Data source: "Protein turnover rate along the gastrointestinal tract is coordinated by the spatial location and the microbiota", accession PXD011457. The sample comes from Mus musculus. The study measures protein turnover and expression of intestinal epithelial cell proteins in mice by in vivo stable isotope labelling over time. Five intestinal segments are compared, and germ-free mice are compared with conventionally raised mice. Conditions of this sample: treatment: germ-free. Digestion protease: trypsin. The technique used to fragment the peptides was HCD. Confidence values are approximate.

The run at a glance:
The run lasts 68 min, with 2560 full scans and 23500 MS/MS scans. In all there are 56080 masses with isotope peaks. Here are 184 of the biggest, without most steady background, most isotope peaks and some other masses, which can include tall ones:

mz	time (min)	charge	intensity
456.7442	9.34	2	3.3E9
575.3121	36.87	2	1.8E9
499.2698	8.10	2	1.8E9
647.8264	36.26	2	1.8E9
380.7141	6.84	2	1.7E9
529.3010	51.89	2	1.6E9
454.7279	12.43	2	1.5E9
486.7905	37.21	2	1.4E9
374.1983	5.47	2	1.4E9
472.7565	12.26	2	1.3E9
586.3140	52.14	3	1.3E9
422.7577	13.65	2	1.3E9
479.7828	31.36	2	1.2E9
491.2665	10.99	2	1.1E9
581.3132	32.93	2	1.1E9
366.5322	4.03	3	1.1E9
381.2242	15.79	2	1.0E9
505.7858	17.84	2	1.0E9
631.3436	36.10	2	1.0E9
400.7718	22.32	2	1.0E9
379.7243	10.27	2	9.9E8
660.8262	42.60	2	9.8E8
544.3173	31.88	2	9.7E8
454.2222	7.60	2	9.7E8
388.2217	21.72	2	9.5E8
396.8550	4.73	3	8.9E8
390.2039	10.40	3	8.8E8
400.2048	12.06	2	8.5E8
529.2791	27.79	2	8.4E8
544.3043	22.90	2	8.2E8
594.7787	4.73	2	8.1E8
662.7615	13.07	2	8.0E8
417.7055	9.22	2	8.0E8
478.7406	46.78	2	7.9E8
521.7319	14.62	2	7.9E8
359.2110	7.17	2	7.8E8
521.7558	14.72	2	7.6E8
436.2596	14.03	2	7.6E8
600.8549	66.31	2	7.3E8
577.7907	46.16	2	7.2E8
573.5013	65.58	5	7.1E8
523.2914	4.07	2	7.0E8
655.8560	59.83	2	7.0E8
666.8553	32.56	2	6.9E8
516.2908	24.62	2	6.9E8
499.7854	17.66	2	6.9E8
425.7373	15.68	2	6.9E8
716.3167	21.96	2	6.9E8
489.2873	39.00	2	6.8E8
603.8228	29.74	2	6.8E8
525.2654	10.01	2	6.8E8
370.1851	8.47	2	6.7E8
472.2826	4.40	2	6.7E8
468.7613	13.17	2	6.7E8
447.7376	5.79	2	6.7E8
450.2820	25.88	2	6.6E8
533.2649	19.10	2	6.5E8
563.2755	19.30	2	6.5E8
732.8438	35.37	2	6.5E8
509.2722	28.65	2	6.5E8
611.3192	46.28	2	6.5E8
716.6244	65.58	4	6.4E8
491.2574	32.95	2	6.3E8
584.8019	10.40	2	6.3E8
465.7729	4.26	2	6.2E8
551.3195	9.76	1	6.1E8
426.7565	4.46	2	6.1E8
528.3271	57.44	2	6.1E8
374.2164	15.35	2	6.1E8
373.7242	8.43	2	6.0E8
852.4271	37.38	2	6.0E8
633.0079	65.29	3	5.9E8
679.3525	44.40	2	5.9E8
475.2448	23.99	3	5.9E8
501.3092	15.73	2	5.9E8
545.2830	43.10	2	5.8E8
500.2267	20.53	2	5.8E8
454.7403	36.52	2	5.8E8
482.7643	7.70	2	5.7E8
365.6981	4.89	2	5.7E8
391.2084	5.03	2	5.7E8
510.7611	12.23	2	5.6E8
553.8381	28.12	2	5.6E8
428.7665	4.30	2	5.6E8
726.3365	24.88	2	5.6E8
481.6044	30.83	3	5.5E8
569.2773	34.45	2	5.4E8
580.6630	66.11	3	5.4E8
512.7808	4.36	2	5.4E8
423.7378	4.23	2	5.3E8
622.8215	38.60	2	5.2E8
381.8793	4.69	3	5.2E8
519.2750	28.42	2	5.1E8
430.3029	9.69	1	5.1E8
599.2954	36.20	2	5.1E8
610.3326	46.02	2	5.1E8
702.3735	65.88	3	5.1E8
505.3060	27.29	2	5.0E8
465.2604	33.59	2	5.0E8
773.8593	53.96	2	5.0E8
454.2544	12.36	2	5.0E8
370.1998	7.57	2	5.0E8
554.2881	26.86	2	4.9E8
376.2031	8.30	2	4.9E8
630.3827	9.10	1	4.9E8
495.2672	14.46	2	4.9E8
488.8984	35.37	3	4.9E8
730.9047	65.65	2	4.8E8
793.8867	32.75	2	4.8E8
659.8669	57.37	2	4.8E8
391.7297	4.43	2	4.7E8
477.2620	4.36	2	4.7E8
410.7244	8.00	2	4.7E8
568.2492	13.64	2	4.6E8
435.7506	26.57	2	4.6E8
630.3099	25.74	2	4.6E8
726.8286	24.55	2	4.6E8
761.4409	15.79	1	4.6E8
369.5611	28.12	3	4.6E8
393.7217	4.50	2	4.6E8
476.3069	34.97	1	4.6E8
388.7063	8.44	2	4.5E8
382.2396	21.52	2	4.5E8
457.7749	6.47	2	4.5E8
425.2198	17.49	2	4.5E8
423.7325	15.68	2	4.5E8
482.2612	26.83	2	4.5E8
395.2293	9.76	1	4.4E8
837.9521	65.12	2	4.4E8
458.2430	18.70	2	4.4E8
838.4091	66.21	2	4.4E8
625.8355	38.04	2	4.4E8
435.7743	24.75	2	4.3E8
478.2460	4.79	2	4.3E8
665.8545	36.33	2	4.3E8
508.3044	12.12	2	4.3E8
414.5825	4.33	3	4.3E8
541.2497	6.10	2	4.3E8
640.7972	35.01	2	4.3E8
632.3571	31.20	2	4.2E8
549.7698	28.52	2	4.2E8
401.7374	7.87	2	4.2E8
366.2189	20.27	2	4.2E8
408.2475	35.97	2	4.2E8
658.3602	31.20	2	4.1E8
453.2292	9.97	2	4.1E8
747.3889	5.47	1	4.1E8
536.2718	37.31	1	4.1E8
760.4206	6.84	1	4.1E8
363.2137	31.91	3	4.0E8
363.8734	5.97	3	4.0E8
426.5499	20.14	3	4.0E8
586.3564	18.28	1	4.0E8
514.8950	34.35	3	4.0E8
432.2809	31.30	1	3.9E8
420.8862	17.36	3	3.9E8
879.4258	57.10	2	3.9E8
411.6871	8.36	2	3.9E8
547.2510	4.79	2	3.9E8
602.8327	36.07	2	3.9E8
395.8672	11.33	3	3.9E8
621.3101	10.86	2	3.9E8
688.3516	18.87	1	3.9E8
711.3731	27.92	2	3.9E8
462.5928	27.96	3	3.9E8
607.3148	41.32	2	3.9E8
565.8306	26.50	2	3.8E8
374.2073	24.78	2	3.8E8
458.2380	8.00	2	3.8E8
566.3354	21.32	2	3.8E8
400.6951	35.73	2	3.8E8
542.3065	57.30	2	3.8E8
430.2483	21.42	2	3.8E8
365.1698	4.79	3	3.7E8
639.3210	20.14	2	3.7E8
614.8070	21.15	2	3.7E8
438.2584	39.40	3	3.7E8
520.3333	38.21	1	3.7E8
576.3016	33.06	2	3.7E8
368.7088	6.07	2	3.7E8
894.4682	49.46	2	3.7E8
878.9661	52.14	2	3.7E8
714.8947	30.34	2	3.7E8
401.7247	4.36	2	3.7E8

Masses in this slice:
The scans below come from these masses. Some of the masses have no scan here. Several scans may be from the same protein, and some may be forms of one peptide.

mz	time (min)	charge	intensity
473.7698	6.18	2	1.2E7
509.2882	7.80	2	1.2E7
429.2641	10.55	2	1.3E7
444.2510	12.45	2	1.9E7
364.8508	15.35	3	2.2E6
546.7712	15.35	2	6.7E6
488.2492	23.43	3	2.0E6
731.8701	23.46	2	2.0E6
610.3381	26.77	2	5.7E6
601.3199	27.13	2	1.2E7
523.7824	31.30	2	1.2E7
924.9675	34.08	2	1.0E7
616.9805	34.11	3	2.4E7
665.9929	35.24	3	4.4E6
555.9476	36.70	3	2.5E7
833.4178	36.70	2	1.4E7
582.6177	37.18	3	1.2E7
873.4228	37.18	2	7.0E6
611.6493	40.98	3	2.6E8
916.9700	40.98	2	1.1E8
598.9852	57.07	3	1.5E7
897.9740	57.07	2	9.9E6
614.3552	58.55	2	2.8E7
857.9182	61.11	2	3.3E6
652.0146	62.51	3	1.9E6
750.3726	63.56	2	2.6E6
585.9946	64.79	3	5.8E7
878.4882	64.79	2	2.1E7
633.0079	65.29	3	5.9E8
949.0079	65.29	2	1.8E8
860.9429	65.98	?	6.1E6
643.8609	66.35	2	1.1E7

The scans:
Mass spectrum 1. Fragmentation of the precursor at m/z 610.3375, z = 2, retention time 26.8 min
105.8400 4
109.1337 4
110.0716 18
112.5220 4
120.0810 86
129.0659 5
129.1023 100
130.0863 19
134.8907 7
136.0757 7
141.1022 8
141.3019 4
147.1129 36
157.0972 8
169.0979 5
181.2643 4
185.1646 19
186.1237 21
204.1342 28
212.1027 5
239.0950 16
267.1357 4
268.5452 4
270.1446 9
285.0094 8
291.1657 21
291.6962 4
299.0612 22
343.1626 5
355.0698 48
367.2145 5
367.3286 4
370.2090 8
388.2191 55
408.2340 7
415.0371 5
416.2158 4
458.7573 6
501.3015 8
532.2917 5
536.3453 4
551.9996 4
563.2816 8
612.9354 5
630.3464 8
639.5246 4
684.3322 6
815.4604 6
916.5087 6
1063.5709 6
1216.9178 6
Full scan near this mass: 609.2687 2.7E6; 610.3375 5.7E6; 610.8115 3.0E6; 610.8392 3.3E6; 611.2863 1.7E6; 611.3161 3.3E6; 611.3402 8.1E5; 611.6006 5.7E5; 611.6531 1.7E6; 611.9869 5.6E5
Peptide call: GVFTK(+57.02)ELPSGK 75%
Source protein: Peroxiredoxin-6 (Prdx6, O08709), if the peptide is right
Fragment assignments:
ion	m/z
immonium F	120.0810
a2	129.1023
y1-NH3	130.0863
y1	147.1129
b2	157.0972
y2-H2O	186.1237
y2	204.1342
y3	291.1657
y4-H2O	370.2090
y4	388.2191
y7^2	408.2340
int(TK(+57.02)E)	416.2158
y8^2	458.7573
y5	501.3015
y9^2	532.2917
int(FTK(+57.02)E)	563.2816
y6	630.3464
y7	815.4604
y8	916.5087
y9	1063.5709

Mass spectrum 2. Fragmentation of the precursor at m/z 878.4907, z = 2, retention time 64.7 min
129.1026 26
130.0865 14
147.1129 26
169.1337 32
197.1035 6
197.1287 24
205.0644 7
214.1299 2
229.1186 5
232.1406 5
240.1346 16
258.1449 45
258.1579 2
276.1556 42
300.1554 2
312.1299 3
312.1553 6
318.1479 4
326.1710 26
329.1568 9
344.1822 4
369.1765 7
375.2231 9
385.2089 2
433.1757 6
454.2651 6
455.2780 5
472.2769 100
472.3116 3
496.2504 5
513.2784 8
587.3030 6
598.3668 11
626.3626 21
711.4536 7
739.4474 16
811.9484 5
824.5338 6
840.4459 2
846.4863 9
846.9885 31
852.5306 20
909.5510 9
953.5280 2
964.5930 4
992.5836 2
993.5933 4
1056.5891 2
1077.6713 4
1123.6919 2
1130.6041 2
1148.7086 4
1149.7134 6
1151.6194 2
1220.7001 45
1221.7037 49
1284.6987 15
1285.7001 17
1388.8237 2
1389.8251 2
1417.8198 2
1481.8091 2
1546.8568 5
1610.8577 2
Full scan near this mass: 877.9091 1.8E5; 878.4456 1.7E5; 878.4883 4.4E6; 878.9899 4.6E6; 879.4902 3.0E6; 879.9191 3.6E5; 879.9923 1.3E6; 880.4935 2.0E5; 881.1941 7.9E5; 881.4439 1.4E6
Peptide call: GRDLAILLGM(+15.99)LDPVEK 99%
Source protein: Peroxiredoxin-6 (Prdx6, O08709)
Fragment assignments:
ion	m/z
y1-H2O	129.1026
y1-NH3	130.0865
y1	147.1129
int(PV-CO)	169.1337
b2-NH3	197.1035
int(PV)	197.1287
int(GM(+15.99))	205.0644
b2	214.1299
int(DL)	229.1186
y2-H2O	258.1449
y2	276.1556
int(DLA)	300.1554
b3-NH3	312.1299
int(DPV)	312.1553
int(LGM(+15.99))	318.1479
int(LDP)	326.1710
b3	329.1568
y3	375.2231
int(GM(+15.99)LD)	433.1757
y4-H2O	454.2651
b9^2	455.2780
y4	472.2769
b5-NH3	496.2504
b5	513.2784
y5	587.3030
a6	598.3668
b6	626.3626
a7	711.4536
b7	739.4474
a8	824.5338
y8-CH4SO	840.4459
precursor-CH4SO^2	846.4863
b8	852.5306
b9	909.5510
y9-CH4SO	953.5280
b10-CH4SO	992.5836
b10	1056.5891
y10	1130.6041
b12-CH4SO	1220.7001
b12-CH4SO 13C	1221.7037
b12	1284.6987
b12 13C	1285.7001

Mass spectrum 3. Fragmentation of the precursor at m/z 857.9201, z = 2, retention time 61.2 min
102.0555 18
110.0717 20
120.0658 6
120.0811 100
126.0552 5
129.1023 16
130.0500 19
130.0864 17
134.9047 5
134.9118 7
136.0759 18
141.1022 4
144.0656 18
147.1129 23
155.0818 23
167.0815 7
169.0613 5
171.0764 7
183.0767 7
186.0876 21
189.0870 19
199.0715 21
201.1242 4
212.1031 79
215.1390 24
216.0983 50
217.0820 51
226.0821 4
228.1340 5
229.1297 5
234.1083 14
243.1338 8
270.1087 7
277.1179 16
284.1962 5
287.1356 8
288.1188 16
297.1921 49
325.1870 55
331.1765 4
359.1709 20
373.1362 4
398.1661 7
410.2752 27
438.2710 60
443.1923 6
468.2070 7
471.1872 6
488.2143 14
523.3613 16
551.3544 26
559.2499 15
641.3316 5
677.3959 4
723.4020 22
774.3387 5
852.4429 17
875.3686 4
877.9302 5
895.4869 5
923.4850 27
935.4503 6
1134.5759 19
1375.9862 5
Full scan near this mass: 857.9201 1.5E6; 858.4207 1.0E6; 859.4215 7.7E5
Peptide call: PGGLLLGDEAPNFEANT 99%
Source protein: Peroxiredoxin-6 (Prdx6, O08709)
Fragment assignments:
ion	m/z
y1-H2O	102.0555
y1	120.0658
immonium F	120.0811
b2	155.0818
int(AN)	186.0876
b3	212.1031
y2-H2O	216.0983
y2-NH3	217.0820
int(GGL)	228.1340
y2	234.1083
int(FE)	277.1179
int(GLL)	284.1962
y3-H2O	287.1356
y3-NH3	288.1188
a4	297.1921
b4	325.1870
int(PNF)	359.1709
int(GDEA)	373.1362
a5	410.2752
b5	438.2710
int(PNFE)	488.2143
a6	523.3613
b6	551.3544
int(PNFEA)	559.2499
b8	723.4020
y7-H2O	774.3387
b9	852.4429
a10	895.4869
b10	923.4850
b12	1134.5759

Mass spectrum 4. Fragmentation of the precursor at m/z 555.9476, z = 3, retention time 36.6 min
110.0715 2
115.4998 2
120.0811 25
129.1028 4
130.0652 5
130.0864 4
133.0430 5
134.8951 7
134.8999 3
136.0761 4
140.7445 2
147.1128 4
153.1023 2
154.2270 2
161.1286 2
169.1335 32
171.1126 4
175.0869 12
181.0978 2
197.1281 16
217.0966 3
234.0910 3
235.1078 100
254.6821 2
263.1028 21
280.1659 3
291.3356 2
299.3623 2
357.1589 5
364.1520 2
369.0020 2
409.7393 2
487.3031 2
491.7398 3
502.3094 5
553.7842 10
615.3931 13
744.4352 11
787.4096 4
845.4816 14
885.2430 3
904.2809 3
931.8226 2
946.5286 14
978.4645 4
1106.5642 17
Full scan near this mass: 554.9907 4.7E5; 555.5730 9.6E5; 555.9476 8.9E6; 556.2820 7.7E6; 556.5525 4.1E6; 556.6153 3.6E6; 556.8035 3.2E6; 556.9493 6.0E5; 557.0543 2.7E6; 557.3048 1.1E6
Peptide call: DFTPVC(+57.02)TTELGRAAK 99%
Source protein: Peroxiredoxin-6 (Prdx6, O08709)
Fragment assignments:
ion	m/z
immonium F	120.0811
y1-H2O	129.1028
y1-NH3	130.0864
immonium C(cam)	133.0430
y1	147.1128
int(PV-CO)	169.1335
int(LG)	171.1126
int(PV)	197.1281
a2	235.1078
b2	263.1028
int(PVC(+57.02))	357.1589
b3	364.1520
y5	502.3094
y10^2	553.7842
y6	615.3931
y7	744.4352
y8	845.4816
y9	946.5286
y10	1106.5642

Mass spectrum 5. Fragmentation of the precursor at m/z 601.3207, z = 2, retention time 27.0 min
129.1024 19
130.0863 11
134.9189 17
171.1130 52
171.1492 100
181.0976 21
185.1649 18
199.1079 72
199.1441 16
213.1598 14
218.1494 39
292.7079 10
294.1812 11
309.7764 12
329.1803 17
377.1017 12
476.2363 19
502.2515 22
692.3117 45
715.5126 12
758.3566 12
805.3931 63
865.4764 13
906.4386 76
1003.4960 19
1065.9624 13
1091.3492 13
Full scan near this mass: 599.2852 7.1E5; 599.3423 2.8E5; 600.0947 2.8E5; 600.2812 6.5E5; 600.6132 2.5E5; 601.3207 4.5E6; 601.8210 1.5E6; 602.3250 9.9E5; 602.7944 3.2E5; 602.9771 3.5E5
Peptide call: VVPTLSEEEAK 99%
Source protein: Peroxiredoxin-6 (Prdx6, O08709)
Fragment assignments:
ion	m/z
y1-H2O	129.1024
y1-NH3	130.0863
int(PT-CO)	171.1130
a2	171.1492
int(PT-H2O)	181.0976
int(PT)	199.1079
b2	199.1441
y2	218.1494
y3-H2O	329.1803
y4	476.2363
y9^2	502.2515
y6	692.3117
y7	805.3931
y8	906.4386
y9	1003.4960

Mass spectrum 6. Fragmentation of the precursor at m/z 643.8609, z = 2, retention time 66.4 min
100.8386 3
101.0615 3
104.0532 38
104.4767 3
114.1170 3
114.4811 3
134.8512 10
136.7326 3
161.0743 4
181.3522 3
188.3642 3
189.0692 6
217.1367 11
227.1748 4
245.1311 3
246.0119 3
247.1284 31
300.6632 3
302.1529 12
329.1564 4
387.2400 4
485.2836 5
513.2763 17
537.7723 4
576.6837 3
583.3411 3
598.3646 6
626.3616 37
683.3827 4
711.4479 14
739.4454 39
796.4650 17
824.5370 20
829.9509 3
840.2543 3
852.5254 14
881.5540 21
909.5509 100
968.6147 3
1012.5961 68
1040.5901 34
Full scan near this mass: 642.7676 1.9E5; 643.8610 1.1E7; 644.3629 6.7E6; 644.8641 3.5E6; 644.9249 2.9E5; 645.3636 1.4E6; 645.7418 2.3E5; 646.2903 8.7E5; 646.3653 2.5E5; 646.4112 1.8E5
Against scan 2, this peptide measures about 469.26 Da lighter. Shared peaks include that scan's b3, b5, b6, b7, b8 and b9.
Peptide call: GRDLAILLGMLD 99%
Source protein: Peroxiredoxin-6 (Prdx6, O08709)
Fragment assignments:
ion	m/z
immonium M	104.0532
int(GM-CO)	161.0743
int(GM)	189.0692
int(ML-CO)	217.1367
int(IL)	227.1748
int(ML)	245.1311
y2	247.1284
int(LGM)	302.1529
b3	329.1564
a5	485.2836
b5	513.2763
a6	598.3646
b6	626.3616
a7	711.4479
b7	739.4454
a8	824.5370
b8	852.5254
a9	881.5540
b9	909.5509
a10	1012.5961
b10	1040.5901

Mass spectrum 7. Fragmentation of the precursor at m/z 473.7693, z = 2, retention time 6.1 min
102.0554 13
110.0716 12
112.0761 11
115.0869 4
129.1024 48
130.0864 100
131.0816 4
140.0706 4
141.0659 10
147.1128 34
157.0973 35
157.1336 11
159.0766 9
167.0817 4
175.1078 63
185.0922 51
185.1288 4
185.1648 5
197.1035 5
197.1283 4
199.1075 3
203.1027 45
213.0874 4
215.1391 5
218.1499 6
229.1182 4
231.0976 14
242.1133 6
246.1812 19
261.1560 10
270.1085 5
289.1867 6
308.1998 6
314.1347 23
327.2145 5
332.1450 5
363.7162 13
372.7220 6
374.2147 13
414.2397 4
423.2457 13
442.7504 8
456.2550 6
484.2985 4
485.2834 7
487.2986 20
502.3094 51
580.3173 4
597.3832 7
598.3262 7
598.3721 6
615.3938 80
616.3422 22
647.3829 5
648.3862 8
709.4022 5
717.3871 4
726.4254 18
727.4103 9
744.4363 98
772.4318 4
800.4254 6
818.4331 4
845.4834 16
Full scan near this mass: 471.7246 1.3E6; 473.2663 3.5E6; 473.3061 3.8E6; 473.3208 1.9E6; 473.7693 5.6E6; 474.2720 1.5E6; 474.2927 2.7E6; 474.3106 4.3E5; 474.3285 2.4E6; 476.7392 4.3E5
Compared with scan 4, the neutral mass is about 719.30 Da lighter. Recurring here: scan 4's y1, y5, y6, y7 and y8.
Peptide call: TTELGRAAK 99%
Source protein: Peroxiredoxin-6 (Prdx6, O08709)
Fragment assignments:
ion	m/z
immonium E	102.0554
y1-H2O	129.1024
y1-NH3	130.0864
y1	147.1128
a2	175.1078
b2-H2O	185.0922
b2	203.1027
int(TE-H2O)	213.0874
y2	218.1499
int(TE)	231.0976
y3	289.1867
y6^2	308.1998
b3-H2O	314.1347
int(LGR)	327.2145
b3	332.1450
y7-H2O^2	363.7162
y7^2	372.7220
y8-H2O^2	414.2397
y8^2	423.2457
int(ELGR)	456.2550
y5-NH3	485.2834
y5	502.3094
y6-NH3	598.3721
y6	615.3938
y7-H2O	726.4254
y7-NH3	727.4103
y7	744.4363
a8	772.4318
b8	800.4254
y8	845.4834

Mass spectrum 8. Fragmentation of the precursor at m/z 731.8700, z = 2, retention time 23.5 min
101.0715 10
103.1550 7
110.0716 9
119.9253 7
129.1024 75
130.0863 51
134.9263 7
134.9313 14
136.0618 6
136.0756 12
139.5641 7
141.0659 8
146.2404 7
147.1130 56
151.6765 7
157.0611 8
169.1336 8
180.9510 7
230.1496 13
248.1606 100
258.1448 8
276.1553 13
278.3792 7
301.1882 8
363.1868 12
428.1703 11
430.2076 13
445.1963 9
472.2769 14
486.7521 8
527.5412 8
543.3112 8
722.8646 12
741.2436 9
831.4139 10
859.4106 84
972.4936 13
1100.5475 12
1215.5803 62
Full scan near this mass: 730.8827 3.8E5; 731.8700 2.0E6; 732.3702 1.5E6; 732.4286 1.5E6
Peptide call: C(+57.02)QRLTAELQDTK 99%
Source protein: Unconventional myosin-XVIIIa (Myo18a, Q9JMH9)
Fragment assignments:
ion	m/z
immonium Q	101.0715
y1-H2O	129.1024
y1-NH3	130.0863
y1	147.1130
y2-H2O	230.1496
y2	248.1606
y3	363.1868
b3-NH3	428.1703
b7^2	430.2076
b3	445.1963
b8^2	486.7521
precursor-H2O^2	722.8646
a7	831.4139
b7	859.4106
b8	972.4936
b9	1100.5475
b10	1215.5803

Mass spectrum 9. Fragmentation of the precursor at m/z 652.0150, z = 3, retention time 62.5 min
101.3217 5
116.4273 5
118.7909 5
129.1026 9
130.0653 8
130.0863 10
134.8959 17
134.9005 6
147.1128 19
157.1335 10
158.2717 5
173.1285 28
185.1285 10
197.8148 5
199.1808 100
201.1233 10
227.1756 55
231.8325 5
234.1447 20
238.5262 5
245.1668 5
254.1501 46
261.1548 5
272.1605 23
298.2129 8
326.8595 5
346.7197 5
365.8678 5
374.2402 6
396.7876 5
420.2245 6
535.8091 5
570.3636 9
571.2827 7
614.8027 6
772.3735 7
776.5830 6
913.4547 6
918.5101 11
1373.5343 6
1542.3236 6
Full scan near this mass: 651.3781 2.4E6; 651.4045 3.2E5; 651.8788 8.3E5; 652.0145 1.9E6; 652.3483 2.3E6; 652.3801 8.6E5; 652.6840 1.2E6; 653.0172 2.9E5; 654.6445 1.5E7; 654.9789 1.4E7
Peptide call: LIALSIDSVEDH(+57.02)LAWSK 60% / LIALSIDSVED(+57.02)HLAWSK 15%
Source protein: Peroxiredoxin-6 (Prdx6, O08709), if the peptide is right
Fragment assignments (first sequence):
ion	m/z
y1-H2O	129.1026
y1-NH3	130.0863
y1	147.1128
int(IA-CO)	157.1335
int(LS-CO)	173.1285
int(IA)	185.1285
a2	199.1808
int(LS)	201.1233
b2	227.1756
y2	234.1447
int(ALS-H2O)	254.1501
int(ALS)	272.1605
b3	298.2129
y3	420.2245
y9^2	571.2827
y10^2	614.8027
y13^2	772.3735
y7	913.4547

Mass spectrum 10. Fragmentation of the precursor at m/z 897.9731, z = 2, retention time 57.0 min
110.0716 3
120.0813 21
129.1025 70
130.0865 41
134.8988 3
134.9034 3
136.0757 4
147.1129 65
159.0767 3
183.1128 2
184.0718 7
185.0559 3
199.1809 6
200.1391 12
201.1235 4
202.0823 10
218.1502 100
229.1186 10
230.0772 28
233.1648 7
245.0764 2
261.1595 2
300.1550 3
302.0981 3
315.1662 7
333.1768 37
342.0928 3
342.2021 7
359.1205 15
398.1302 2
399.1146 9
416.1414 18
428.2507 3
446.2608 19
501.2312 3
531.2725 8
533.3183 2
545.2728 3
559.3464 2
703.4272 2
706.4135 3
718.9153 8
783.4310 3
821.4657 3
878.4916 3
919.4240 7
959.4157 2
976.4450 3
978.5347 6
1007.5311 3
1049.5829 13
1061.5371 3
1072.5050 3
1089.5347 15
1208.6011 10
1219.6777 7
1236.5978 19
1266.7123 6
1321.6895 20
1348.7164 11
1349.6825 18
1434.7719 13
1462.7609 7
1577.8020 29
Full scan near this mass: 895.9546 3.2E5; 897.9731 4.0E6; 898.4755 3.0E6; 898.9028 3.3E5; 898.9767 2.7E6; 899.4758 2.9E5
Peptide call: NDEGIAYRGLFIIDAK 95%
Source protein: Peroxiredoxin-2 (Prdx2, Q61171)
Fragment assignments:
ion	m/z
immonium F	120.0813
y1-H2O	129.1025
y1-NH3	130.0865
immonium Y	136.0757
y1	147.1129
y2-H2O	200.1391
y2-NH3	201.1235
a2	202.0823
y2	218.1502
int(ID)	229.1186
b2	230.0772
int(LF-CO)	233.1648
int(DE)	245.0764
int(LF)	261.1595
int(EGI)	300.1550
int(DEG)	302.0981
y3-H2O	315.1662
y3	333.1768
b3-NH3	342.0928
int(IID)	342.2021
b3	359.1205
b4-H2O	398.1302
b4-NH3	399.1146
b4	416.1414
y4-H2O	428.2507
y4	446.2608
b10^2	545.2728
y5	559.3464
y6	706.4135
y13^2	718.9153
y14^2	783.4310
b8	919.4240
b9-NH3	959.4157
b9	976.4450
a10	1061.5371
b10-NH3	1072.5050
b10	1089.5347
a11	1208.6011
b11	1236.5978
y11	1266.7123
a12	1321.6895
b12	1349.6825
a13	1434.7719
b13	1462.7609
b14	1577.8020

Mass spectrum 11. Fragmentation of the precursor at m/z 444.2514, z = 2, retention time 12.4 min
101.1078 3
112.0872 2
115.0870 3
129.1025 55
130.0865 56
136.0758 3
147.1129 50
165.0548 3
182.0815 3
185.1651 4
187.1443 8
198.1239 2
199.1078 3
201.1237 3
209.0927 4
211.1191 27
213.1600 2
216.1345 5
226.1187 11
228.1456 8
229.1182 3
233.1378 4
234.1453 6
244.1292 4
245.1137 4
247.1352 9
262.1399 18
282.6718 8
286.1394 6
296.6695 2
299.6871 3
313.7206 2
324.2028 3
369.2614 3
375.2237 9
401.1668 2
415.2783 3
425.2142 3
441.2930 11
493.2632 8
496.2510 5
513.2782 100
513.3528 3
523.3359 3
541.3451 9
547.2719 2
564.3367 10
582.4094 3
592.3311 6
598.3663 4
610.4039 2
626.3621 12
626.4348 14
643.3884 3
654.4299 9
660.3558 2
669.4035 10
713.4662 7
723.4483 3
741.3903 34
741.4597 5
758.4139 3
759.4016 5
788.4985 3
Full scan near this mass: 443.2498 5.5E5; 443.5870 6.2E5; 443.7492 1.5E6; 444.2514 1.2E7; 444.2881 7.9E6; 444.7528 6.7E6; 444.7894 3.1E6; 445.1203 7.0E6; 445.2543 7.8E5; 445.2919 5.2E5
Peptide call: ARIGDLDK 99%
Source protein: Gamma-aminobutyric acid receptor-associated protein (Gabarap, Q9DCD6)
Fragment assignments:
ion	m/z
immonium K	101.1078
immonium R-NH3	112.0872
y1-H2O	129.1025
y1-NH3	130.0865
y1	147.1129
int(DL-CO)	201.1237
b2-NH3	211.1191
b2	228.1456
int(DL)	229.1182
y2-H2O	244.1292
y2-NH3	245.1137
y2	262.1399
int(IGD)	286.1394
b3-NH3	324.2028
y3	375.2237
int(GDLD)	401.1668
b5-NH3	496.2510
b5	513.2782
y5	547.2719
a6	598.3663
b6	626.3621
y6	660.3558
b7	741.3903

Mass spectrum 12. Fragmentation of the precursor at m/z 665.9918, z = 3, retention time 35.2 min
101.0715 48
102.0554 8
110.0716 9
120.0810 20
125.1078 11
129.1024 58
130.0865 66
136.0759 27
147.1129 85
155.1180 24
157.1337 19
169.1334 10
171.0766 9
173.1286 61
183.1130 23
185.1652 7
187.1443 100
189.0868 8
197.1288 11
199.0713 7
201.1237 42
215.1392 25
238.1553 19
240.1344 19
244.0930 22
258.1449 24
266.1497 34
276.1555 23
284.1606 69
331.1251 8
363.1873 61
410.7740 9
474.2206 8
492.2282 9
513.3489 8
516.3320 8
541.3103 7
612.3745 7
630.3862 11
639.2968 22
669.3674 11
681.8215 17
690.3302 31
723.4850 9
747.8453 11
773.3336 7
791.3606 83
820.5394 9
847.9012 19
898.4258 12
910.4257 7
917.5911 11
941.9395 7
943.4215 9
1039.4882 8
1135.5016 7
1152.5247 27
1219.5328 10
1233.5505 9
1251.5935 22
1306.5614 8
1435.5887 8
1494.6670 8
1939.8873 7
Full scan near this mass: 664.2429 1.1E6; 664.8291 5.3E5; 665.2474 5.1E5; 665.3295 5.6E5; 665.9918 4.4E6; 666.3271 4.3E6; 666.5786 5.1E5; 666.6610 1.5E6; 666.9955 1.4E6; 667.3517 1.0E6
Peptide call: LSTLSDQVNQRDFESEK 99%
Source protein: Unconventional myosin-XVIIIa (Myo18a, Q9JMH9)
Fragment assignments:
ion	m/z
immonium Q	101.0715
immonium E	102.0554
immonium F	120.0810
y1-H2O	129.1024
y1-NH3	130.0865
y1	147.1129
int(ST-H2O)	171.0766
a2	173.1286
b2-H2O	183.1130
int(TL-CO)	187.1443
int(ST)	189.0868
int(TL-H2O)	197.1288
b2	201.1237
int(TL)	215.1392
int(DQ)	244.0930
y2-H2O	258.1449
y2	276.1555
b3-H2O	284.1606
int(SDQ)	331.1251
y3	363.1873
y4-H2O	474.2206
y4	492.2282
y5	639.2968
y11-NH3^2	681.8215
y11^2	690.3302
y12^2	747.8453
y13^2	791.3606
y14^2	847.9012
y15^2	898.4258
y7	910.4257
y16^2	941.9395
y9-NH3	1135.5016
y9	1152.5247
y10	1251.5935
y12	1494.6670

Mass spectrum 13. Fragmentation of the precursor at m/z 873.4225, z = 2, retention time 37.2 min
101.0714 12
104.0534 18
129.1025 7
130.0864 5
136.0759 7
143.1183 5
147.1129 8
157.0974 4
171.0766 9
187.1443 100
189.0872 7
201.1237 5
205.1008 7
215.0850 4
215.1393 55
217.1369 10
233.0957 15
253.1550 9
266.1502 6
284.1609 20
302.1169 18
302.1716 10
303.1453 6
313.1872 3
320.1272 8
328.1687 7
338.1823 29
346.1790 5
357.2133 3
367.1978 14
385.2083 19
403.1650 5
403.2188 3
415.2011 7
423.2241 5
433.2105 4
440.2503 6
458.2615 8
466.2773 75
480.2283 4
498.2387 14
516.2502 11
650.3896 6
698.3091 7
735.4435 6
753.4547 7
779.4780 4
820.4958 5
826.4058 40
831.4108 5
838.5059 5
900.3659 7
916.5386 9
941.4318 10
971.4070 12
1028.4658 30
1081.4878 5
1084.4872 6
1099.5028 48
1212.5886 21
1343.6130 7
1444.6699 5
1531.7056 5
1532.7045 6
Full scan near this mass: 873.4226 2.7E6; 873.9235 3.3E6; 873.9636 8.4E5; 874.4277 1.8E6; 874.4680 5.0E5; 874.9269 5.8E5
Peptide call: TLSTMIASDTSGDYRK 99%
Source protein: Annexin A7 (Anxa7, Q07076)
Fragment assignments:
ion	m/z
immonium M	104.0534
y1-H2O	129.1025
y1-NH3	130.0864
immonium Y	136.0759
y1	147.1129
int(ST-H2O)	171.0766
a2	187.1443
int(ST)	189.0872
int(LS)	201.1237
int(TM-CO)	205.1008
int(TM-H2O)	215.0850
b2	215.1393
int(TM)	233.0957
b3-H2O	284.1609
int(STM-H2O)	302.1169
b3	302.1716
int(STM)	320.1272
int(TMI-H2O)	328.1687
int(TMI)	346.1790
b4-H2O	385.2083
b4	403.2188
int(LSTM)	433.2105
y3	466.2773
b5-H2O	516.2502
y7	826.4058
y8	941.4318
y9	1028.4658
y10-H2O	1081.4878
y10	1099.5028
y11	1212.5886
y13	1444.6699
y14	1531.7056
y14 13C	1532.7045

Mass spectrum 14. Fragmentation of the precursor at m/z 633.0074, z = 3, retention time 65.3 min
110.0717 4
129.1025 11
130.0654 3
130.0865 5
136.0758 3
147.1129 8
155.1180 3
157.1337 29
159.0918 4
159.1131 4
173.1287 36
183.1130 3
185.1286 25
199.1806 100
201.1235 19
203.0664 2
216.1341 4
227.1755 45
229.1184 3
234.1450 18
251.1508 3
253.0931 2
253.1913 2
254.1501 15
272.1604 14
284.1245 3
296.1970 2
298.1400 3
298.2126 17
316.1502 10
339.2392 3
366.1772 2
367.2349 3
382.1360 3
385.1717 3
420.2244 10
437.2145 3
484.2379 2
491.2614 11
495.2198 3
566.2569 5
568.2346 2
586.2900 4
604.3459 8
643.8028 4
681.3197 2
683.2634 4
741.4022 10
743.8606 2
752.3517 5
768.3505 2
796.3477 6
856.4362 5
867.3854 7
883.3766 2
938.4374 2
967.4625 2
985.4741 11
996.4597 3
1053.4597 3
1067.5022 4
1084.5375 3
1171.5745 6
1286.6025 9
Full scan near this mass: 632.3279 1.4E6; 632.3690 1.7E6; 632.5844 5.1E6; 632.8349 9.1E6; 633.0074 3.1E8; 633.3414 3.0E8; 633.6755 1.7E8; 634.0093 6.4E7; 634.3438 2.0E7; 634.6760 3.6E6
Peptide call: LIALSIDSVEDHLAWSK 99%
Source protein: Peroxiredoxin-6 (Prdx6, O08709)
Fragment assignments:
ion	m/z
immonium H	110.0717
y1-H2O	129.1025
y1-NH3	130.0865
y1	147.1129
int(IA-CO)	157.1337
immonium W	159.0918
int(LS-CO)	173.1287
int(LS-H2O)	183.1130
int(IA)	185.1286
a2	199.1806
int(LS)	201.1235
int(DS)	203.0664
y2-H2O	216.1341
b2	227.1755
int(ID)	229.1184
y2	234.1450
int(HL)	251.1508
int(DH)	253.0931
int(ALS-H2O)	254.1501
int(ALS)	272.1604
int(SID-H2O)	298.1400
b3	298.2126
int(SID)	316.1502
int(DHL)	366.1772
int(EDH)	382.1360
y3	420.2244
int(DHLA)	437.2145
y8-H2O^2	484.2379
y4	491.2614
int(EDHL)	495.2198
y10^2	586.2900
y5	604.3459
y11^2	643.8028
y6	741.4022
y13^2	743.8606
y7	856.4362
y8-H2O	967.4625
y8	985.4741
y9	1084.5375
y10	1171.5745
y11	1286.6025

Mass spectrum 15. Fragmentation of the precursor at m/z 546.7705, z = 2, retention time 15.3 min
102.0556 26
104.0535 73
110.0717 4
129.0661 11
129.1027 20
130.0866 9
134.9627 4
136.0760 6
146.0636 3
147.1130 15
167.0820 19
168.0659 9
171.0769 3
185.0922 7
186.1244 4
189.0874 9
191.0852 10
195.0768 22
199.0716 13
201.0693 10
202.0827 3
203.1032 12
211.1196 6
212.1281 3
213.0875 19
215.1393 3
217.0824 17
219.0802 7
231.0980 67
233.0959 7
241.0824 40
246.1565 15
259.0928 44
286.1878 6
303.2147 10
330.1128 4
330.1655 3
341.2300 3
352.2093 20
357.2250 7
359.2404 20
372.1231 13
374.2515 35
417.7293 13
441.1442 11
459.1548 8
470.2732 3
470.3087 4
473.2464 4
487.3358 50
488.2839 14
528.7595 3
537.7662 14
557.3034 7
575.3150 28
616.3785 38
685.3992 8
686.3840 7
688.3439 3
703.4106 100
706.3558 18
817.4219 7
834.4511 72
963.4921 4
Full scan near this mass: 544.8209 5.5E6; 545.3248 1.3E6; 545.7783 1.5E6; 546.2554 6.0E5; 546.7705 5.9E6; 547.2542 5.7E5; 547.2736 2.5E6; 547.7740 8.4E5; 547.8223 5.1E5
Peptide call: EEMSELARK 99%
Source protein: Unconventional myosin-XVIIIa (Myo18a, Q9JMH9)
Fragment assignments:
ion	m/z
a1	102.0556
immonium M	104.0535
y1-H2O	129.1027
y1-NH3	130.0866
y1	147.1130
int(SE-CO)	189.0874
int(MS-CO)	191.0852
int(SE-H2O)	199.0716
int(MS-H2O)	201.0693
int(SE)	217.0824
int(MS)	219.0802
a2	231.0980
b2-H2O	241.0824
b2	259.0928
y2-NH3	286.1878
y2	303.2147
int(SEL)	330.1655
int(LAR)	341.2300
y6^2	352.2093
y3-NH3	357.2250
b3-H2O	372.1231
y3	374.2515
y7^2	417.7293
b4-H2O	459.1548
int(ELAR)	470.2732
y4-NH3	470.3087
y8-H2O^2	473.2464
y4	487.3358
precursor-H2O^2	537.7662
y5	616.3785
y6-H2O	685.3992
y6-NH3	686.3840
y6	703.4106
y7-NH3	817.4219
y7	834.4511
y8	963.4921

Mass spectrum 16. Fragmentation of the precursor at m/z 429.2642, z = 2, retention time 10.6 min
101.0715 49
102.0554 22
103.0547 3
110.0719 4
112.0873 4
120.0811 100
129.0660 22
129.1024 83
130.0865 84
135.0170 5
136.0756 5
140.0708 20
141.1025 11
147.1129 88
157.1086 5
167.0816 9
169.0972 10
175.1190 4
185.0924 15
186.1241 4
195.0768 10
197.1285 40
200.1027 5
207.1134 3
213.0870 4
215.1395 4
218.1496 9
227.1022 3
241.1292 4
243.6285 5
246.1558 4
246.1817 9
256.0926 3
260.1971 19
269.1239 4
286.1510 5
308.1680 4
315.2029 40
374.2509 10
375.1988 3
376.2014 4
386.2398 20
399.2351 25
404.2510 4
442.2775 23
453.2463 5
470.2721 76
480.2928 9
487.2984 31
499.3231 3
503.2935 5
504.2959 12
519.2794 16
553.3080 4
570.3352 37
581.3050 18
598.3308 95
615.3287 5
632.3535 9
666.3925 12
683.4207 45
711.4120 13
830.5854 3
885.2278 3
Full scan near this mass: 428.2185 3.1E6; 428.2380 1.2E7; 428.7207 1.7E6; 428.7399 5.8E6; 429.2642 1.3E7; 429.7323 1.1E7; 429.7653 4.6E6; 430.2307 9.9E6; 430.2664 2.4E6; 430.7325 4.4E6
Peptide call: REIAQLK 90%
Source protein: Unconventional myosin-XVIIIa (Myo18a, Q9JMH9) (or a close relative)
Fragment assignments:
ion	m/z
immonium Q	101.0715
immonium E	102.0554
immonium R-NH3	112.0873
y1-H2O	129.1024
y1-NH3	130.0865
y1	147.1129
y2	260.1971
b2-NH3	269.1239
b2	286.1510
b3	399.2351
a4	442.2775
b4-NH3	453.2463
b4	470.2721
a5	570.3352
b5-NH3	581.3050
b5	598.3308
a6	683.4207
b6	711.4120

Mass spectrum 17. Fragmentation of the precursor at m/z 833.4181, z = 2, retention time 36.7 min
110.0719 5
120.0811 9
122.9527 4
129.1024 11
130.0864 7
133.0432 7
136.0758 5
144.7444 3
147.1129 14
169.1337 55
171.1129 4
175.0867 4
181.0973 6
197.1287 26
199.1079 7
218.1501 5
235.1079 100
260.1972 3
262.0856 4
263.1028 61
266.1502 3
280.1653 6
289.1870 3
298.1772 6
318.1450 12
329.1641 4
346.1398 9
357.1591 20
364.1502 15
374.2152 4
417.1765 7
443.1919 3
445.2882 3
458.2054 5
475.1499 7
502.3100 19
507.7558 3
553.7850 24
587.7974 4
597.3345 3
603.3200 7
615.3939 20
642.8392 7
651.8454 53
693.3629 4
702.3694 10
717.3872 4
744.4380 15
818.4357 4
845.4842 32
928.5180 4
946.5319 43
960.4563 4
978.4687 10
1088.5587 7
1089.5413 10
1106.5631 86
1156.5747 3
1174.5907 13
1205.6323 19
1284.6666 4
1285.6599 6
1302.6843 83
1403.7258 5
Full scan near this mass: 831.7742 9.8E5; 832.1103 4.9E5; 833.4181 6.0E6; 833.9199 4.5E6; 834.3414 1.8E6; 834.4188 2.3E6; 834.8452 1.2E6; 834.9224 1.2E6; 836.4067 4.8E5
The same neutral mass as scan 4, at another charge and at about the same time. Shared peaks include scan 4's y1, y5, y6, y7, y8, y9, y10 and y10^2.
Peptide call: DFTPVC(+57.02)TTELGRAAK 99%
Source protein: Peroxiredoxin-6 (Prdx6, O08709)
Fragment assignments:
ion	m/z
immonium F	120.0811
y1-H2O	129.1024
y1-NH3	130.0864
immonium C(cam)	133.0432
y1	147.1129
int(PV-CO)	169.1337
int(LG)	171.1129
int(TP-H2O)	181.0973
int(PV)	197.1287
int(TP)	199.1079
y2	218.1501
a2	235.1079
int(C(+57.02)T)	262.0856
b2	263.1028
int(TPV-H2O)	280.1653
y3	289.1870
int(TPV)	298.1772
b3-H2O	346.1398
int(PVC(+57.02))	357.1591
b3	364.1502
b4-H2O	443.1919
y4	445.2882
int(TPVC(+57.02))	458.2054
y5	502.3100
y10^2	553.7850
y11^2	603.3200
y6	615.3939
y12-H2O^2	642.8392
y12^2	651.8454
y13-H2O^2	693.3629
y13^2	702.3694
y7	744.4380
y8	845.4842
y9-H2O	928.5180
y9	946.5319
y10-H2O	1088.5587
y10-NH3	1089.5413
y10	1106.5631
y11	1205.6323
y12-H2O	1284.6666
y12-NH3	1285.6599
y12	1302.6843
y13	1403.7258

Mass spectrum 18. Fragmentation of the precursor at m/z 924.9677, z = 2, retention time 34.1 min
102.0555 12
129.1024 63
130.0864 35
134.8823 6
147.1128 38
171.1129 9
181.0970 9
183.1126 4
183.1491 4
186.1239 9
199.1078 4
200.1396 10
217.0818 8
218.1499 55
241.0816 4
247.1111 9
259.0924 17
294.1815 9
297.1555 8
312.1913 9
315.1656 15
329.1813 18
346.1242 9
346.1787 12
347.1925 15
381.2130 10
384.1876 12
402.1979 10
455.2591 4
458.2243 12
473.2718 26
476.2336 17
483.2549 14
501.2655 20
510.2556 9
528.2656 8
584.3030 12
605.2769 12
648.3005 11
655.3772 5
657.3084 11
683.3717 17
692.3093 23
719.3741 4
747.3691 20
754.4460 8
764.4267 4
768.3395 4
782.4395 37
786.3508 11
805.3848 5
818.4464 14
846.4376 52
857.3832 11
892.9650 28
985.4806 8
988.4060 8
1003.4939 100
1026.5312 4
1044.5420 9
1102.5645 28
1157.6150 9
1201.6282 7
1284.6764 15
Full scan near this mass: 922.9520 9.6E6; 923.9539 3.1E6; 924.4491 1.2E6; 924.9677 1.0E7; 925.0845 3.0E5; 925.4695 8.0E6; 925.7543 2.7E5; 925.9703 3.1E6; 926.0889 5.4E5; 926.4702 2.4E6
Compared with scan 5, the neutral mass is about 647.29 Da heavier. Recurring here: scan 5's y2, y4, y6 and y9. Shifted by that mass: that scan's b2 to 846.4376 (b8 here).
Peptide call: KGESVM(+15.99)VVPTLSEEEAK 99%
Source protein: Peroxiredoxin-6 (Prdx6, O08709)
Fragment assignments:
ion	m/z
immonium E	102.0555
y1-H2O	129.1024
y1-NH3	130.0864
y1	147.1128
int(PT-CO)	171.1129
int(PT-H2O)	181.0970
b2	186.1239
int(PT)	199.1078
y2-H2O	200.1396
int(ES)	217.0818
y2	218.1499
int(EE-H2O)	241.0816
int(VM(+15.99))	247.1111
int(EE)	259.0924
int(PTL-H2O)	294.1815
b3-H2O	297.1555
int(PTL)	312.1913
b3	315.1656
y3-H2O	329.1813
int(SEE)	346.1242
int(VM(+15.99)V)	346.1787
y3	347.1925
b4-H2O	384.1876
b4	402.1979
y4-H2O	458.2243
a5	473.2718
y4	476.2336
b5-H2O	483.2549
b5	501.2655
int(PTLSE)	528.2656
b6-CH4SO	584.3030
y5	605.2769
b6	648.3005
int(PTLSEE)	657.3084
b7-CH4SO	683.3717
y6	692.3093
a7	719.3741
b7	747.3691
b8-CH4SO	782.4395
a8	818.4464
b8	846.4376
precursor-CH4SO^2	892.9650
y9-H2O	985.4806
y9	1003.4939
b10-H2O	1026.5312
b10	1044.5420
y10	1102.5645
b11	1157.6150
y11	1201.6282

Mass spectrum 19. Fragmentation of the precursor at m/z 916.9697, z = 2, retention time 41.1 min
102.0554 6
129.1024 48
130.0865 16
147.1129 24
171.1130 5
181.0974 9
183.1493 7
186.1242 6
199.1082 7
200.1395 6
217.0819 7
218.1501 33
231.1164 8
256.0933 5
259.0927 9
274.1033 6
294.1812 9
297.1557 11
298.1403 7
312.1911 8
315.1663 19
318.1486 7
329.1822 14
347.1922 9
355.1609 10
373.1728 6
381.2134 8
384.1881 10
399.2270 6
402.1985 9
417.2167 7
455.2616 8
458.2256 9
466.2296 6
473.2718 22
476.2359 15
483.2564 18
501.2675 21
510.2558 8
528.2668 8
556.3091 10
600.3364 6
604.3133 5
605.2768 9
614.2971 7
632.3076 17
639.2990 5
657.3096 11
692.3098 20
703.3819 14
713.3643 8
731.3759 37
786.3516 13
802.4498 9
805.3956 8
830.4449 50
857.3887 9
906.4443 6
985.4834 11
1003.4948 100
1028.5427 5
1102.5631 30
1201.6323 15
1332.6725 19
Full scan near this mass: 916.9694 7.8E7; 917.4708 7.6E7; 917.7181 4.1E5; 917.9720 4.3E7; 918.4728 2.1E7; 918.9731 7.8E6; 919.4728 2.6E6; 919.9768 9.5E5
Compared with scan 18, the neutral mass is about 16.00 Da lighter. Recurring here: that scan's y2, y3, y4, y5, y6, y9, y10 and y11. Shifted by that mass: scan 18's b6 to 632.3076, b7 to 731.3759, b8 to 830.4449, b10 to 1028.5427.
Peptide call: KGESVMVVPTLSEEEAK 99%
Source protein: Peroxiredoxin-6 (Prdx6, O08709)
Fragment assignments:
ion	m/z
immonium E	102.0554
y1-H2O	129.1024
y1-NH3	130.0865
y1	147.1129
int(PT-CO)	171.1130
int(PT-H2O)	181.0974
b2	186.1242
int(PT)	199.1082
y2-H2O	200.1395
int(ES)	217.0819
y2	218.1501
int(VM)	231.1164
int(GES-H2O)	256.0933
int(EE)	259.0927
int(GES)	274.1033
int(PTL-H2O)	294.1812
b3-H2O	297.1557
b3-NH3	298.1403
int(PTL)	312.1911
b3	315.1663
int(SVM)	318.1486
y3-H2O	329.1822
y3	347.1922
int(GESV)	373.1728
b4-H2O	384.1881
int(PTLS)	399.2270
b4	402.1985
int(SVMV)	417.2167
y4-H2O	458.2256
a5	473.2718
y4	476.2359
b5-H2O	483.2564
b5	501.2675
int(PTLSE)	528.2668
a6	604.3133
y5	605.2768
b6-H2O	614.2971
b6	632.3076
int(PTLSEE)	657.3096
y6	692.3098
a7	703.3819
b7-H2O	713.3643
b7	731.3759
a8	802.4498
y7	805.3956
b8	830.4449
y8	906.4443
y9-H2O	985.4834
y9	1003.4948
b10	1028.5427
y10	1102.5631
y11	1201.6323
y12	1332.6725

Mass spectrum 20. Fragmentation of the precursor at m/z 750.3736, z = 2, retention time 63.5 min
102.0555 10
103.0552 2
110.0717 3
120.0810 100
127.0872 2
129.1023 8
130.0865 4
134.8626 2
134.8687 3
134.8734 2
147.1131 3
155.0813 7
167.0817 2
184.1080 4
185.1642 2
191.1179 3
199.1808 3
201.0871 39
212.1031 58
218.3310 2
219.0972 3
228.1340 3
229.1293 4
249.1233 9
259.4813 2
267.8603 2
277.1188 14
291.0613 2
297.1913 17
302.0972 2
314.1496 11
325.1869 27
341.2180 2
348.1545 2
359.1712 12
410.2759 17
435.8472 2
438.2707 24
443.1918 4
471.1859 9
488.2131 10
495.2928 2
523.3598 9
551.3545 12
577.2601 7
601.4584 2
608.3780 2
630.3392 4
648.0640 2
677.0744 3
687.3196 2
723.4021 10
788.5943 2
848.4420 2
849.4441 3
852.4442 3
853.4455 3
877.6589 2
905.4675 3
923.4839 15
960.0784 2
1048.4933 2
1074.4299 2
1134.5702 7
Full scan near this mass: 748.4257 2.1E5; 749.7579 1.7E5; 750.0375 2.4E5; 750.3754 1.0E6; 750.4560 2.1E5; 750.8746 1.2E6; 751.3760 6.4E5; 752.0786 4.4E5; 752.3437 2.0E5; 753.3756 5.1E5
Against scan 3, this peptide measures about 215.09 Da lighter. Recurring here: scan 3's b3, b4, b5, b6, b8, b9, b10 and b12.
Peptide call: PGGLLLGDEAPNFEA 99%
Source protein: Peroxiredoxin-6 (Prdx6, O08709)
Fragment assignments:
ion	m/z
immonium E	102.0555
immonium F	120.0810
a2	127.0872
b2	155.0813
a3	184.1080
y2-H2O	201.0871
b3	212.1031
y2	219.0972
int(GGL)	228.1340
int(FE-CO)	249.1233
int(FE)	277.1188
a4	297.1913
int(GDE)	302.0972
b4	325.1869
int(GGLL)	341.2180
y3-H2O	348.1545
int(PNF)	359.1712
a5	410.2759
b5	438.2707
int(PNFE)	488.2131
a6	523.3598
b6	551.3545
y5	577.2601
b7	608.3780
b8	723.4021
b9	852.4442
b9 13C	853.4455
b10-H2O	905.4675
b10	923.4839
b12	1134.5702

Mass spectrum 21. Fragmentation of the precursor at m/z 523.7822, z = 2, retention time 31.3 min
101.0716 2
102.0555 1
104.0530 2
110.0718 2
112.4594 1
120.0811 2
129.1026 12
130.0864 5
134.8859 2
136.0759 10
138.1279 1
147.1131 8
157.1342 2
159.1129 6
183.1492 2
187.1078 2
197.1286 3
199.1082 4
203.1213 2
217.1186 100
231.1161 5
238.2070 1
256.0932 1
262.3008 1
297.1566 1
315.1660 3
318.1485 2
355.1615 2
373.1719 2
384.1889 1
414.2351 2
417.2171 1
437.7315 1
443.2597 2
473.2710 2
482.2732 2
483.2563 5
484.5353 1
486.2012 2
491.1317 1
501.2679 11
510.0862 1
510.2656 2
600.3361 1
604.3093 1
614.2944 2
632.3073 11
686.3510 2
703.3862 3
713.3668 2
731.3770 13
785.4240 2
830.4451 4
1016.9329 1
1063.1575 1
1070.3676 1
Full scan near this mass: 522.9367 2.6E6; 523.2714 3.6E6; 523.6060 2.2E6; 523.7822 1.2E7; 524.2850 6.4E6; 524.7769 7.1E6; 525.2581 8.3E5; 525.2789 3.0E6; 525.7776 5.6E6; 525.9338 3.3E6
Compared with scan 19, this peptide measures about 786.38 Da lighter. Shared peaks include scan 19's b3, b5, b6, b7 and b8. Shifted by that mass: that scan's y9 to 217.1186 (y2 here).
Peptide call: KGESVMVVPT 99%
Source protein: Peroxiredoxin-6 (Prdx6, O08709)
Fragment assignments:
ion	m/z
y1-H2O	102.0555
immonium M	104.0530
int(SV-CO)	159.1129
int(SV)	187.1078
int(VP)	197.1286
y2-H2O	199.1082
int(VM-CO)	203.1213
y2	217.1186
int(VM)	231.1161
b3-H2O	297.1566
b3	315.1660
int(SVM)	318.1485
int(GESV)	373.1719
b4-H2O	384.1889
int(SVMV)	417.2171
a5	473.2710
b5-H2O	483.2563
b5	501.2679
a6	604.3093
b6-H2O	614.2944
b6	632.3073
a7	703.3862
b7-H2O	713.3668
b7	731.3770
b8	830.4451

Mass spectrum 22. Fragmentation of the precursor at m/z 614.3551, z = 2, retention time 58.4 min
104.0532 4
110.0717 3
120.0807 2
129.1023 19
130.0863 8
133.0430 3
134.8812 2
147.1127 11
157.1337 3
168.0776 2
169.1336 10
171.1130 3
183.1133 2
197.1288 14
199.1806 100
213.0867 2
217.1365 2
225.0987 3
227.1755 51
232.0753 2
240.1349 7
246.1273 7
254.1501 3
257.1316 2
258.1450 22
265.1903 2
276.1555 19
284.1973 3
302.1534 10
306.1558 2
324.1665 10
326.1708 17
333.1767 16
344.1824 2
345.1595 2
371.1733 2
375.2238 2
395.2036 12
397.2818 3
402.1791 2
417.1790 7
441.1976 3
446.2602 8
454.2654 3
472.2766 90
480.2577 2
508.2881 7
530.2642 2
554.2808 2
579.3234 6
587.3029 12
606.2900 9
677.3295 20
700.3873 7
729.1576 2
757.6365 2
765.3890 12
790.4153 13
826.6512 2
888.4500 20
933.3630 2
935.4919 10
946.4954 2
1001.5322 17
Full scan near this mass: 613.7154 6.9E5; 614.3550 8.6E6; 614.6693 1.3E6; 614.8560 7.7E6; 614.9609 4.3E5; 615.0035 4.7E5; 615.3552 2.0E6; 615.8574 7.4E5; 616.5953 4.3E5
Relative to scan 2, this peptide measures about 528.27 Da lighter. The peaks in common include that scan's y1, y2, y3, y4 and y5.
Peptide call: ILLGMLDPVEK 99%
Source protein: Peroxiredoxin-6 (Prdx6, O08709)
Fragment assignments:
ion	m/z
immonium M	104.0532
y1-H2O	129.1023
y1-NH3	130.0863
y1	147.1127
int(PV-CO)	169.1336
int(LG)	171.1130
int(PV)	197.1288
a2	199.1806
int(DP)	213.0867
b2	227.1755
y2-H2O	258.1450
y2	276.1555
int(LLG)	284.1973
int(LGM)	302.1534
int(LDP)	326.1708
y3	375.2238
b4	397.2818
int(GMLD)	417.1790
int(DPVE)	441.1976
y4-H2O	454.2654
y4	472.2766
y5	587.3029
y6	700.3873
y8	888.4500
y9	1001.5322

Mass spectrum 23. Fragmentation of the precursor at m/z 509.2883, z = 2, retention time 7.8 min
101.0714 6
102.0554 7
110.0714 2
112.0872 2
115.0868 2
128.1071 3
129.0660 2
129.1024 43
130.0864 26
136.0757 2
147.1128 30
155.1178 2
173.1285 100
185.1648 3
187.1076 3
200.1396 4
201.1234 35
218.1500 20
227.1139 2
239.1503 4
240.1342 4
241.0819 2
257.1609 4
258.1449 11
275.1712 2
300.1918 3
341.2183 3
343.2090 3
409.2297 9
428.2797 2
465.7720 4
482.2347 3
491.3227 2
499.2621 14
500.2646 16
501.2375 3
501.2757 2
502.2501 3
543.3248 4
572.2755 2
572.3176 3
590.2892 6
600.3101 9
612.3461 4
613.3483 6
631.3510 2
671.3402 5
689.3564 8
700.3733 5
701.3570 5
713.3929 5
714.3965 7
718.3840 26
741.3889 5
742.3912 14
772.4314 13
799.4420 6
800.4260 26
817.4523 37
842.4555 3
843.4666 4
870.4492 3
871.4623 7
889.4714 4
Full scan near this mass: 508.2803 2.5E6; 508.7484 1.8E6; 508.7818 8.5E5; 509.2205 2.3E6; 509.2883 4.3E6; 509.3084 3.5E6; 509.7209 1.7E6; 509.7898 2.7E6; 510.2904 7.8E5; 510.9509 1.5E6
Peptide call: SLVSRQEAK 99%
Source protein: Unconventional myosin-XVIIIa (Myo18a, Q9JMH9)
Fragment assignments:
ion	m/z
immonium Q	101.0714
immonium E	102.0554
immonium R-NH3	112.0872
y1-H2O	129.1024
y1-NH3	130.0864
y1	147.1128
a2	173.1285
int(VS)	187.1076
y2-H2O	200.1396
b2	201.1234
y2	218.1500
b3	300.1918
int(VSR)	343.2090
y7^2	409.2297
y8^2	465.7720
b5	543.3248
y5	631.3510
y6-H2O	700.3733
y6-NH3	701.3570
y6	718.3840
a7	772.4314
y7-H2O	799.4420
b7	800.4260
y7	817.4523
a8	843.4666
b8	871.4623

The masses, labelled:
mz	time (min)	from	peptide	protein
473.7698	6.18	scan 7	TTELGRAAK	Prdx6
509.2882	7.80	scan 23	SLVSRQEAK	Myo18a
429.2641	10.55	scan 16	REIAQLK	Myo18a (or a close relative)
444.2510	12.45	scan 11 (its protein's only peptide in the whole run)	ARIGDLDK	Gabarap (rests on one peptide)
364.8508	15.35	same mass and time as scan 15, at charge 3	EEMSELARK	Myo18a
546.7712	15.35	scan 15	EEMSELARK	Myo18a
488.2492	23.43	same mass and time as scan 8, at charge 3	C(+57.02)QRLTAELQDTK	Myo18a
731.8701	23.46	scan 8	C(+57.02)QRLTAELQDTK	Myo18a
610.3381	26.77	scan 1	GVFTK(+57.02)ELPSGK (uncertain)	Prdx6, if the peptide is right
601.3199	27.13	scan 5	VVPTLSEEEAK	Prdx6
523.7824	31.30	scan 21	KGESVMVVPT	Prdx6
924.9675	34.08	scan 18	KGESVM(+15.99)VVPTLSEEEAK	Prdx6
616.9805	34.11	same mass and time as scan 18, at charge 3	KGESVM(+15.99)VVPTLSEEEAK	Prdx6
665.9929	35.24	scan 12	LSTLSDQVNQRDFESEK	Myo18a
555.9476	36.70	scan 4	DFTPVC(+57.02)TTELGRAAK	Prdx6
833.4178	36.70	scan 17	DFTPVC(+57.02)TTELGRAAK	Prdx6
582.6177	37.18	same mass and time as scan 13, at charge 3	TLSTMIASDTSGDYRK	Anxa7
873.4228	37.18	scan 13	TLSTMIASDTSGDYRK	Anxa7
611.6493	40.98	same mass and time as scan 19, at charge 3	KGESVMVVPTLSEEEAK	Prdx6
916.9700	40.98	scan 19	KGESVMVVPTLSEEEAK	Prdx6
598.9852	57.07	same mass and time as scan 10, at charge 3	NDEGIAYRGLFIIDAK	Prdx2
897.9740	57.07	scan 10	NDEGIAYRGLFIIDAK	Prdx2
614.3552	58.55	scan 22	ILLGMLDPVEK	Prdx6
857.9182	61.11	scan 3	PGGLLLGDEAPNFEANT	Prdx6
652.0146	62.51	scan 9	LIALSIDSVEDH(+57.02)LAWSK (uncertain)	Prdx6, if the peptide is right
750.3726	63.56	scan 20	PGGLLLGDEAPNFEA	Prdx6
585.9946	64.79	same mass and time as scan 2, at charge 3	GRDLAILLGM(+15.99)LDPVEK	Prdx6
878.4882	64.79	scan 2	GRDLAILLGM(+15.99)LDPVEK	Prdx6
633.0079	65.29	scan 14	LIALSIDSVEDHLAWSK	Prdx6
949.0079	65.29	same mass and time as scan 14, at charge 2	LIALSIDSVEDHLAWSK	Prdx6
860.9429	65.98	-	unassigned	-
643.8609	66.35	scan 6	GRDLAILLGMLD	Prdx6

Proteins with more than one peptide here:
- Scans 2, 3, 4, 5, 6, 7, 14, 17, 18, 19, 20, 21 and 22: 11 peptides of Peroxiredoxin-6 (Prdx6, O08709). These scans cover residues 2-18, 42-56, 68-84, 107-122 and 183-199 of its 224 residues. Scans 1 and 9 may belong here too.
- Scans 8, 12, 15, 16 and 23: 5 peptides of Unconventional myosin-XVIIIa (Myo18a, Q9JMH9). These scans cover residues 1428-1439, 1632-1648, 1679-1685, 1811-1819 and 1881-1889 of its 2050 residues. 1 of the peptides could also come from a close relative.